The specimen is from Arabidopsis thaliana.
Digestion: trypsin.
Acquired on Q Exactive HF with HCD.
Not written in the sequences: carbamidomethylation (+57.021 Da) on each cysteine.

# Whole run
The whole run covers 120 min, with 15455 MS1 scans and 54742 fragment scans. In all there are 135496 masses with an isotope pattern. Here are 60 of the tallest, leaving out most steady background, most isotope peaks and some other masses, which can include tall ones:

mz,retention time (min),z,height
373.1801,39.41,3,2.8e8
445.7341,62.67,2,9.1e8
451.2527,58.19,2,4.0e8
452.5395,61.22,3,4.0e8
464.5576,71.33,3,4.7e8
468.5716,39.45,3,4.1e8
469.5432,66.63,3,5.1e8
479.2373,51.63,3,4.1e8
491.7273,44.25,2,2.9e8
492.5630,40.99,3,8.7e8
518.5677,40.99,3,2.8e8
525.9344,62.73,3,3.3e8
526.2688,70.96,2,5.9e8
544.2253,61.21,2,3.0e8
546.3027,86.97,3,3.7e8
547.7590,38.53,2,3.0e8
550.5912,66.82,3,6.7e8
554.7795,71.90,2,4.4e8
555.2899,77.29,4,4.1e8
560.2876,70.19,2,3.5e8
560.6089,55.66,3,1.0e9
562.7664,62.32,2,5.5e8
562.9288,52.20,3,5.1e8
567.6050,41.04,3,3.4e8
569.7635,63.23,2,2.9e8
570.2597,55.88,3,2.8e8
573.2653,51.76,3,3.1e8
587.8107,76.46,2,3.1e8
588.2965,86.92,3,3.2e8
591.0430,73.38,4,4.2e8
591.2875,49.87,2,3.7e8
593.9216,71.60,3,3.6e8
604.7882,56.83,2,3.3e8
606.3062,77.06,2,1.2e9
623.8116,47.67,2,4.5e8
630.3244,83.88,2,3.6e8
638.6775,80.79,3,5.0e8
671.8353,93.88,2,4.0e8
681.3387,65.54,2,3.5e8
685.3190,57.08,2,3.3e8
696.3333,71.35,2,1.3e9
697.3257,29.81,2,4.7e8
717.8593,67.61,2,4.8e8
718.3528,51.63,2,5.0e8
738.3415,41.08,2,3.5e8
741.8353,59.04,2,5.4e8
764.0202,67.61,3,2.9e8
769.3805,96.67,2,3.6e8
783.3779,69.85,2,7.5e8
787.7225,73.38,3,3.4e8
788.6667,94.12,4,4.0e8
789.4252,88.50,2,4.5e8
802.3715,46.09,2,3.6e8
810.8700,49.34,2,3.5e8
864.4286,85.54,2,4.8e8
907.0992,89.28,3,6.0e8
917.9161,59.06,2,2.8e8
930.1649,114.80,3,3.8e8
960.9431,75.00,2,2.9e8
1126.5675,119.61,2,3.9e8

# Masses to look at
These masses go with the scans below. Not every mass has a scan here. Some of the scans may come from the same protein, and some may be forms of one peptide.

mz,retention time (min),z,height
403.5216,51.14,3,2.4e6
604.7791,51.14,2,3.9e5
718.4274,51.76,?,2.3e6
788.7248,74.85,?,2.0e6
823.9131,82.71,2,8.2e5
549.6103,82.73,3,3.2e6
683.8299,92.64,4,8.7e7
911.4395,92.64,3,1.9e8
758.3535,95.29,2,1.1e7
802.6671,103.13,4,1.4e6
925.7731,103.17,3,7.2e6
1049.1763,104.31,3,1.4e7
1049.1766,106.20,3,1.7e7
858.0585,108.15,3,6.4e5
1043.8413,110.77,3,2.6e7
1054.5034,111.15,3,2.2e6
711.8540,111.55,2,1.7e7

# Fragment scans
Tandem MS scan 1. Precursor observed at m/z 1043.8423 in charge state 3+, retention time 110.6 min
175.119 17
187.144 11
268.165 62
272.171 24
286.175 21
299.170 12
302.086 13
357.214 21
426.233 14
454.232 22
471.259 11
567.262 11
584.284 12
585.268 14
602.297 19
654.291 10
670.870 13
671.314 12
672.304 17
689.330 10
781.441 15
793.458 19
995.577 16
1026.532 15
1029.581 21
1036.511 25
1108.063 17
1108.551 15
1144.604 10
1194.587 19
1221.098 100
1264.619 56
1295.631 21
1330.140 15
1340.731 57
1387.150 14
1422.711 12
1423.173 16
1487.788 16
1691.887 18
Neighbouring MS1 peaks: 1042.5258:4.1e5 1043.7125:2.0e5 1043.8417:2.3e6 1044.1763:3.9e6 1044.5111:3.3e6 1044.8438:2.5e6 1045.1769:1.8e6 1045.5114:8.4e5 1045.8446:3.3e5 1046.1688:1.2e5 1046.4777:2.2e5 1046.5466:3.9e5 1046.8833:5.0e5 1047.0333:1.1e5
First choice: ATIANMSPEYGATMGFFPVDHVTLQYLR [confident]
Marked peaks:
  1221.098 y21²⁺
  268.165 b3-H2O
  1340.731 y11
  1264.619 y22²⁺
  454.232 b5-NH3
  1029.581 y8
  286.175 b3
  357.214 b4
  602.297 b6
  793.458 y6
  1691.887 y14
  672.304 b7-NH3
  175.119 y1
  1108.063 y19²⁺
  1487.788 y12
  1330.140 y23²⁺
  1026.532 y18²⁺
  1387.150 y24²⁺
  585.268 b6-NH3
  670.870 y11²⁺
  671.314 b7-H2O
  584.284 b6-H2O
  299.170 internal-IAN
  471.259 b5
  689.330 b7
  1144.604 y9

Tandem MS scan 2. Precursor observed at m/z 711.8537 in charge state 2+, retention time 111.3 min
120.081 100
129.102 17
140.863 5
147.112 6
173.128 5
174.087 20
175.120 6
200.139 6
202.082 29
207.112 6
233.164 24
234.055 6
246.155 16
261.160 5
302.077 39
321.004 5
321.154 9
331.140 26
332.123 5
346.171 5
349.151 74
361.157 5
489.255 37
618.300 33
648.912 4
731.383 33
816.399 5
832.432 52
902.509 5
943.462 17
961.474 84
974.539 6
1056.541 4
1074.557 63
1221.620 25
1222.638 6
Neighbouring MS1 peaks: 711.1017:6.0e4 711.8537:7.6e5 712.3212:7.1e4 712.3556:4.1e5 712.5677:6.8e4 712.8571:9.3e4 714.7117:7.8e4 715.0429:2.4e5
First choice: NSFIETLEGWAR [confident]
Marked peaks:
  120.081 immonium F
  961.474 y8
  349.151 b3
  1074.557 y9
  832.432 y7
  489.255 y4
  731.383 y6
  618.300 y5
  202.082 b2
  331.140 b3-H2O
  1221.620 y10
  233.164 internal-FI-CO
  174.087 a2
  943.462 y8-H2O
  246.155 y2
  321.154 a3
  175.120 y1
  261.160 internal-FI
  332.123 b3-NH3
  1056.541 y9-H2O

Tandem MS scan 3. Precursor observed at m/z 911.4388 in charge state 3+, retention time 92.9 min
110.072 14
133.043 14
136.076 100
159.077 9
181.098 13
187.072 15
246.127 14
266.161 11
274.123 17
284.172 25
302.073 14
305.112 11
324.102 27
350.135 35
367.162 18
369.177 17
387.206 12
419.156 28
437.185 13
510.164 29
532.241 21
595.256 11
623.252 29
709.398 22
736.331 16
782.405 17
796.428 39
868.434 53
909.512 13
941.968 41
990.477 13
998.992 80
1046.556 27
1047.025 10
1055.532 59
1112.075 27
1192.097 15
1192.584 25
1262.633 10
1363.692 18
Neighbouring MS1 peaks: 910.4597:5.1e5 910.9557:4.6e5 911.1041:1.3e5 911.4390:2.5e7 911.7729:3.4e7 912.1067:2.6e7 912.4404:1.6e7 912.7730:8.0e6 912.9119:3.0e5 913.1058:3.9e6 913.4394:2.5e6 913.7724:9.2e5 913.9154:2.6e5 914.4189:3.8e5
First choice: DAYCLLNFGDSITTDHISPAGSIHK [confident]
Marked peaks:
  136.076 immonium Y
  998.992 y19²⁺
  1055.532 y20²⁺
  868.434 y17²⁺
  941.968 y18²⁺
  796.428 y8
  350.135 b3
  510.164 b4
  623.252 b5
  324.102 internal-YC
  1112.075 y21²⁺
  284.172 y2
  709.398 y7
  1363.692 y13
  274.123 internal-CL
  782.405 y15²⁺
  736.331 b6
  1192.097 y22²⁺
  187.072 b2
  133.043 immonium C(cam)
  246.127 internal-CL-CO
  110.072 immonium H
  990.477 y19-NH3²⁺
  437.185 internal-YCL
  909.512 y9
  387.206 internal-CLL
  595.256 a5
  266.161 y2-H2O
  1047.025 y20-NH3²⁺
  1262.633 y12
  159.077 a2

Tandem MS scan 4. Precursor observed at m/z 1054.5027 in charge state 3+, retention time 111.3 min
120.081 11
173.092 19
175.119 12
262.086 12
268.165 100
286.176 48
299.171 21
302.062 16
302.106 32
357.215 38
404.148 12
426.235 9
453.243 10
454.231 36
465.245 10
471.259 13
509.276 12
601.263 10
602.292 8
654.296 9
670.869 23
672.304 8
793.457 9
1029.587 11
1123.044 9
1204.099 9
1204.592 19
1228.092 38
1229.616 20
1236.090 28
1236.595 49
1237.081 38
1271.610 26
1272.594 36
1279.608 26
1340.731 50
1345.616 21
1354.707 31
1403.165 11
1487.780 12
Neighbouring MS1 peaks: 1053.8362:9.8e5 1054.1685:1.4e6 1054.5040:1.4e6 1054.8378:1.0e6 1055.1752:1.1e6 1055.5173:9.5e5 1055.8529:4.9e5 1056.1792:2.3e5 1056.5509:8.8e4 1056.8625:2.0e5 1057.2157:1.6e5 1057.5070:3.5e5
Against scan 1, the neutral mass is about 31.98 Da heavier. Recurring here: scan 1's b4, b5, y1, y6, y8, y11, y11²⁺ and y12. Moved by the same mass, divided by the ion's charge: scan 1's y24²⁺ to 1403.165.
First choice: ATIANM[+15.9949]SPEYGATM[+15.9949]GFFPVDHVTLQYLR [fairly confident]
Marked peaks:
  268.165 b3-H2O
  1340.731 y11
  286.176 b3
  357.215 b4
  454.231 b5-NH3
  670.869 y11²⁺
  299.171 internal-IAN
  173.092 b2
  471.259 b5
  175.119 y1
  1487.780 y12
  262.086 internal-NM[+15.9949]
  1029.587 y8
  1403.165 y24²⁺
  120.081 immonium F
  601.263 b6-NH3
  453.243 b5-H2O
  793.457 y6

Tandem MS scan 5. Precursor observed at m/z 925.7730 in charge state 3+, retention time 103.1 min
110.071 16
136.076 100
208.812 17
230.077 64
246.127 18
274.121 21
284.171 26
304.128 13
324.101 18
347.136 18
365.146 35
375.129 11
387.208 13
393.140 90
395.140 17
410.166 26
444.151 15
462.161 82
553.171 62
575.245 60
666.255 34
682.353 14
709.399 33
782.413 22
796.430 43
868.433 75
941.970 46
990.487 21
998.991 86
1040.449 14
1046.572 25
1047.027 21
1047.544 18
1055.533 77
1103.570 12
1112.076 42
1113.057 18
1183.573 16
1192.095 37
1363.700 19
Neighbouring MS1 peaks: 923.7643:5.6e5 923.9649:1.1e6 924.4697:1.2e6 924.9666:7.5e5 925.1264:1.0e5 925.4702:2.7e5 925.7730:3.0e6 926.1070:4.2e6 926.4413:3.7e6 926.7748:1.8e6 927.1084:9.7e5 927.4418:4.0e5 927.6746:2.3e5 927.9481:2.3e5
Compared with scan 3, this peptide measures about 43.00 Da heavier. Shared peaks include that scan's y13, y15²⁺, y17²⁺, y18²⁺, y19²⁺, y20²⁺, y21²⁺ and y22²⁺. Shifted by that mass: that scan's b2 to 230.077, b3 to 393.140, b4 to 553.171, b5 to 666.255.
First choice: [+43.0058]-DAYCLLNFGDSITTDHISPAGSIHK [leaning]
Marked peaks:
  136.076 immonium Y
  393.140 b3
  998.991 y19²⁺
  1055.533 y20²⁺
  868.433 y17²⁺
  230.077 b2
  553.171 b4
  941.970 y18²⁺
  796.430 y8
  1112.076 y21²⁺
  1192.095 y22²⁺
  365.146 a3
  666.255 b5
  709.399 y7
  284.171 y2
  1046.572 y10
  782.413 y15²⁺
  1047.027 y20-NH3²⁺
  274.121 internal-CL
  1363.700 y13
  324.101 internal-YC
  246.127 internal-CL-CO
  395.140 internal-AYC
  110.071 immonium H
  1183.573 y22-NH3²⁺
  682.353 y13²⁺
  1040.449 b8
  387.208 internal-CLL
  1103.570 y21-NH3²⁺
  375.129 b3-H2O

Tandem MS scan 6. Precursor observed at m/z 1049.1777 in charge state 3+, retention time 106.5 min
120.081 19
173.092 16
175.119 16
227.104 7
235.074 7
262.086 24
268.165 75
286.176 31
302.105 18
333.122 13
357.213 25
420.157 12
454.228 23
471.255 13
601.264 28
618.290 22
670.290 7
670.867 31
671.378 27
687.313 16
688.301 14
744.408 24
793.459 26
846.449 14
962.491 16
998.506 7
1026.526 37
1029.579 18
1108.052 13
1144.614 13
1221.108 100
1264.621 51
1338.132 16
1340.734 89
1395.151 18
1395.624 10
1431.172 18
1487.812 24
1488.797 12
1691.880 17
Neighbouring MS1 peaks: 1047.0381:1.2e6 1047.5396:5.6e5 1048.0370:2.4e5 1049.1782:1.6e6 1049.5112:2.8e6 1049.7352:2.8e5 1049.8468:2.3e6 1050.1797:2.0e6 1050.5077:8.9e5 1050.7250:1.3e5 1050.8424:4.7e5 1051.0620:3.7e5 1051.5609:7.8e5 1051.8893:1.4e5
Compared with scan 4, this peptide measures about 15.98 Da lighter. Recurring here: that scan's b4, b5, y1, y6, y8, y11, y11²⁺ and y12. Shifted by that mass, divided by the ion's charge: that scan's y24²⁺ to 1395.151.
First choice: ATIANM[+15.9949]SPEYGATMGFFPVDHVTLQYLR [confident]
Marked peaks:
  1221.108 y21²⁺
  1340.734 y11
  268.165 b3-H2O
  1264.621 y22²⁺
  1026.526 y18²⁺
  670.867 y11²⁺
  286.176 b3
  601.264 b6-NH3
  793.459 y6
  357.213 b4
  744.408 y12²⁺
  262.086 internal-NM[+15.9949]
  1487.812 y12
  454.228 b5-NH3
  618.290 b6
  120.081 immonium F
  1395.151 y24²⁺
  1029.579 y8
  1691.880 y14
  1338.132 y23²⁺
  175.119 y1
  687.313 b7-H2O
  962.491 y16²⁺
  173.092 b2
  846.449 y14²⁺
  688.301 b7-NH3
  333.122 internal-ANM[+15.9949]
  471.255 b5
  1108.052 y19²⁺
  1144.614 y9
  420.157 internal-ANM[+15.9949]S
  227.104 internal-PE
  235.074 internal-M[+15.9949]S

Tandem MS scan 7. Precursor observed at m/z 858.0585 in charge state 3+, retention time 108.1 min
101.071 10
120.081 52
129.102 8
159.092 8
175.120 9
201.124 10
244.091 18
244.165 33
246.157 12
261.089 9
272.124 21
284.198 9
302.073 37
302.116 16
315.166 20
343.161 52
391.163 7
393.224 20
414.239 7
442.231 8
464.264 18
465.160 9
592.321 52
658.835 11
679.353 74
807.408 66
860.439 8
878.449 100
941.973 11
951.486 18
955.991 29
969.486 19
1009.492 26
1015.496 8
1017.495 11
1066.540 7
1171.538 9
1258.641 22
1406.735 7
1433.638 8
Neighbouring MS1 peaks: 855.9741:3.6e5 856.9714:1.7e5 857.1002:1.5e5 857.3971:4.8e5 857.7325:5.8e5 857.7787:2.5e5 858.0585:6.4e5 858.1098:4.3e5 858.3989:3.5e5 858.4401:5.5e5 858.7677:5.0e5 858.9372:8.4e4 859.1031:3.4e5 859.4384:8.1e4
First choice: M[+15.9949]EPHFLTVSDFDQMAQSGAAFAR [leaning]; or MEPHFLTVSDFDQM[+15.9949]AQSGAAFAR [doubtful]
The site of the modification is ambiguous.
Marked peaks under the best match:
  878.449 y9
  679.353 y7
  807.408 y8
  120.081 immonium F
  592.321 y6
  1009.492 y10
  393.224 y3
  464.264 y4
  244.091 internal-DQ
  246.157 y2
  101.071 immonium Q
  201.124 internal-TV
  175.120 y1
  465.160 internal-SDFD
  860.439 y9-H2O
  391.163 internal-FDQ

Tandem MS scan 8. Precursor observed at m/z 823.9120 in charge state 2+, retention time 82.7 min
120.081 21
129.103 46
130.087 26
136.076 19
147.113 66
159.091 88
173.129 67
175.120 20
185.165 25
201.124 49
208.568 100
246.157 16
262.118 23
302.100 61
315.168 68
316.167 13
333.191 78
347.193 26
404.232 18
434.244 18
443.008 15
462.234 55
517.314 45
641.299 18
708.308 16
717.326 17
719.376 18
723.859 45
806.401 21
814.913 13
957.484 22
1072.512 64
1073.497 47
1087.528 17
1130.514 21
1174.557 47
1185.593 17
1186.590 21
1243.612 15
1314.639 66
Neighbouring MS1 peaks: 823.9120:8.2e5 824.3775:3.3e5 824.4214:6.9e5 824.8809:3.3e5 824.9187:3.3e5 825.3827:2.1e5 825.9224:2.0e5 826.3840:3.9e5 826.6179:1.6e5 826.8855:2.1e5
First choice: SLNFIDHTSDLAWK [confident]
Marked peaks:
  159.091 immonium W
  333.191 y2
  315.168 b3
  173.129 a2
  1314.639 b12
  147.113 y1
  1072.512 y9
  462.234 b4
  201.124 b2
  129.103 y1-H2O
  723.859 y12²⁺
  517.314 y4
  130.087 y1-NH3
  262.118 internal-NF
  957.484 y8
  1130.514 b10
  1186.590 y10 isotope
  120.081 immonium F
  719.376 y6
  434.244 a4
  404.232 y3
  1185.593 y10
  1243.612 b11
  814.913 precursor-H2O²⁺
  316.167 y2-NH3

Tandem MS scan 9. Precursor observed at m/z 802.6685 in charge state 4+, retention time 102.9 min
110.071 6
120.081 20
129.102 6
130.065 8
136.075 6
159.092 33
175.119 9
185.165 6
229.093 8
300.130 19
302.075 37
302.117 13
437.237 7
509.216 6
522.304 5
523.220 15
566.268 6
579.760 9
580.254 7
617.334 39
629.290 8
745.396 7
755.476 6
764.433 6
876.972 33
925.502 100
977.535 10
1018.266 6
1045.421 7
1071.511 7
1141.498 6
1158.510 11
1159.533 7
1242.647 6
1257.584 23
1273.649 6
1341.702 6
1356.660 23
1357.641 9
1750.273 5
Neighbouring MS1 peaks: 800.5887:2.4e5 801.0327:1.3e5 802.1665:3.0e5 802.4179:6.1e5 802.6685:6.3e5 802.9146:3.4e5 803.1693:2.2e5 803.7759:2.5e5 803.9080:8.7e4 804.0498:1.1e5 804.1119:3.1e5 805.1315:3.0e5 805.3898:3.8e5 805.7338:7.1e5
First choice: WGSNAFHNMLVVPPGSGIVHQVNLEYLAR picked at isotope +2 [fairly confident]
Marked peaks:
  925.502 y17²⁺
  617.334 y17³⁺
  159.092 immonium W
  876.972 y16²⁺
  1356.660 b12
  1257.584 b11
  120.081 immonium F
  523.220 b9²⁺
  1158.510 b10
  977.535 y8
  175.119 y1
  579.760 b10²⁺
  629.290 b11²⁺
  1045.421 b9
  110.071 immonium H
  1341.702 y11
  1242.647 y10
  1141.498 b10-NH3
  764.433 y6
  136.075 immonium Y
  522.304 y4

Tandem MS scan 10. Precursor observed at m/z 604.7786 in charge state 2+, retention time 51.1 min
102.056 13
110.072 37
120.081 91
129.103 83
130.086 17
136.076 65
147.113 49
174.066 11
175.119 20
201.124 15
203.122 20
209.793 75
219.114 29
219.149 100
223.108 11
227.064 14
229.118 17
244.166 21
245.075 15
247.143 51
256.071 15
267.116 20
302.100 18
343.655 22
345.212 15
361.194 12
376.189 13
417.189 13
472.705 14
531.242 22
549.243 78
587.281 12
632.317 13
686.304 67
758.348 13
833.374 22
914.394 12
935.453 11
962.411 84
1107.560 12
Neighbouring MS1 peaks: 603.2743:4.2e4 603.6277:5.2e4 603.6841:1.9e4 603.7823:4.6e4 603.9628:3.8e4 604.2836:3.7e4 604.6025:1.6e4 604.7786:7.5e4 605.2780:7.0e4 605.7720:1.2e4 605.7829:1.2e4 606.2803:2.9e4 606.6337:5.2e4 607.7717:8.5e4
First choice: FVEFHGEGMR [confident]
Marked peaks:
  219.149 a2
  120.081 immonium F
  962.411 y8
  549.243 y5
  686.304 y6
  247.143 b2
  110.072 immonium H
  343.655 y6²⁺
  833.374 y7
  531.242 y9²⁺
  175.119 y1
  229.118 internal-VE
  201.124 internal-VE-CO
  472.705 y8-H2O²⁺
  102.056 immonium E
  417.189 y7²⁺
  376.189 b3

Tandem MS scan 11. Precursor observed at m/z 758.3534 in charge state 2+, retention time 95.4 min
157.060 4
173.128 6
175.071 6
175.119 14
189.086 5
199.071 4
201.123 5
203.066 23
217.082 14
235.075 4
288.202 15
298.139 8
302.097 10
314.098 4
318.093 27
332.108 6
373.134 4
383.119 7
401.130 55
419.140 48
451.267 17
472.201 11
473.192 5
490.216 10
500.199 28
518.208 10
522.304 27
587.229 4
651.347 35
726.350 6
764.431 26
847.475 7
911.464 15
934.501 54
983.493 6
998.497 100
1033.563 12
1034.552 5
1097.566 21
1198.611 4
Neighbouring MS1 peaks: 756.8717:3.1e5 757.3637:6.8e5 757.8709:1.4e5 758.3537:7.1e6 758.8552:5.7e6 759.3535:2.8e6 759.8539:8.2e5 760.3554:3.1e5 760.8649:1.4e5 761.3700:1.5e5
First choice: SDDTVSM[+15.9949]IEAYLR [confident]
Marked peaks:
  998.497 y8
  401.130 b4-H2O
  934.501 y8-CH4SO
  419.140 b4
  651.347 y5
  500.199 b5-H2O
  522.304 y4
  318.093 b3
  764.431 y6
  203.066 b2
  1097.566 y9
  451.267 y3
  288.202 y2
  911.464 y7
  175.119 y1
  217.082 internal-DT
  1033.563 y9-CH4SO
  518.208 b5
  490.216 a5
  332.108 internal-DDT
  175.071 a2
  173.128 internal-TV-CO
  726.350 precursor-CH4SO²⁺
  189.086 internal-DT-CO
  201.123 internal-TV
  587.229 b6-H2O
  199.071 internal-DT-H2O
  314.098 internal-DDT-H2O
  235.075 internal-SM[+15.9949]
  1198.611 y10

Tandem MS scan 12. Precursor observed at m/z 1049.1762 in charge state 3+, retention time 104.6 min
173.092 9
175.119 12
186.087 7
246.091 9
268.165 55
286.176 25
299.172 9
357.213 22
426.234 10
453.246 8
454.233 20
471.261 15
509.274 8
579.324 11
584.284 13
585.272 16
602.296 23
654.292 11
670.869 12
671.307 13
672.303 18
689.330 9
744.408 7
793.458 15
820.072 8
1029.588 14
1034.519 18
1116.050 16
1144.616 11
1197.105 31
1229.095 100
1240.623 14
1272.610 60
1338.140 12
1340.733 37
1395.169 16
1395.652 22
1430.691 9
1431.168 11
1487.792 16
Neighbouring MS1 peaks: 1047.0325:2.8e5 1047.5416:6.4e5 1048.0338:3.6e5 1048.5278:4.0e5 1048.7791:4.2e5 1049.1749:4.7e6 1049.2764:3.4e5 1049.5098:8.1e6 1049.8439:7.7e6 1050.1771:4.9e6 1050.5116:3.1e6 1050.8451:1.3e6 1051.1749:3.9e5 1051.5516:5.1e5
The same precursor as scan 6, but 2 min earlier. A modification may sit on another residue here, which would move the fragments between the two sites. The peaks in common include that scan's y8, y9, y11, y11²⁺, y12, y12²⁺, y23²⁺ and y24²⁺.
First choice: ATIANMSPEYGATM[+15.9949]GFFPVDHVTLQYLR [confident]
Marked peaks:
  1229.095 y21²⁺
  1272.610 y22²⁺
  268.165 b3-H2O
  1340.733 y11
  1197.105 y21-CH4SO²⁺
  286.176 b3
  602.296 b6
  357.213 b4
  454.233 b5-NH3
  1034.519 y18²⁺
  672.303 b7-NH3
  1487.792 y12
  585.272 b6-NH3
  1395.169 y24²⁺
  1116.050 y19²⁺
  471.261 b5
  793.458 y6
  1240.623 y22-CH4SO²⁺
  1029.588 y8
  584.284 b6-H2O
  670.869 y11²⁺
  175.119 y1
  1338.140 y23²⁺
  1144.616 y9
  579.324 y4
  689.330 b7
  173.092 b2
  1430.691 y25²⁺
  246.091 internal-NM
  299.172 internal-IAN
  453.246 b5-H2O
  744.408 y12²⁺
  186.087 internal-AN

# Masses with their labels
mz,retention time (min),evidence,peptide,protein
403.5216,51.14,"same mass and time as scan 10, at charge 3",FVEFHGEGMR,ACO1
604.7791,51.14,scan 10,FVEFHGEGMR,ACO1
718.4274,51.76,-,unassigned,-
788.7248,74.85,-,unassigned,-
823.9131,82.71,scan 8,SLNFIDHTSDLAWK,hypothetical protein (A0A7G2E1J7)
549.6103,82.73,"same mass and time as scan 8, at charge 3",SLNFIDHTSDLAWK,hypothetical protein (A0A7G2E1J7)
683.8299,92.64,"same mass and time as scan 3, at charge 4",DAYCLLNFGDSITTDHISPAGSIHK,ACO1
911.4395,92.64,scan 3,DAYCLLNFGDSITTDHISPAGSIHK,ACO1
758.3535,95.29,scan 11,SDDTVSM[+15.9949]IEAYLR,ACO1
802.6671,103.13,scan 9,WGSNAFHNMLVVPPGSGIVHQVNLEYLAR picked at isotope +2,ACO1
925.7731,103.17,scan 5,[+43.0058]-DAYCLLNFGDSITTDHISPAGSIHK (uncertain),"ACO1, if the peptide is right"
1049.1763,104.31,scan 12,ATIANMSPEYGATM[+15.9949]GFFPVDHVTLQYLR,ACO1
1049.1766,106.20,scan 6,ATIANM[+15.9949]SPEYGATMGFFPVDHVTLQYLR,ACO1
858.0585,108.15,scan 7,M[+15.9949]EPHFLTVSDFDQMAQSGAAFAR (site uncertain),hypothetical protein (A0A7G2E1J7)
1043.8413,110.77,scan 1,ATIANMSPEYGATMGFFPVDHVTLQYLR,ACO1
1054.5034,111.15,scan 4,ATIANM[+15.9949]SPEYGATM[+15.9949]GFFPVDHVTLQYLR,ACO1
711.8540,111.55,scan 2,NSFIETLEGWAR,ACC1

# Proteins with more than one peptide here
- Scans 1, 3, 4, 6, 9, 10, 11 and 12: 5 peptides of Aconitate hydratase 1 (ACO1, Q42560). These scans cover residues 163-191, 281-290, 298-325, 330-342 and 668-692 of its 898 residues. Scan 5 may belong here too.
- Scans 7 and 8: 2 peptides of hypothetical protein (AT9943_LOCUS5192, A0A7G2E1J7). These scans cover residues 161-174 and 284-306 of its 900 residues.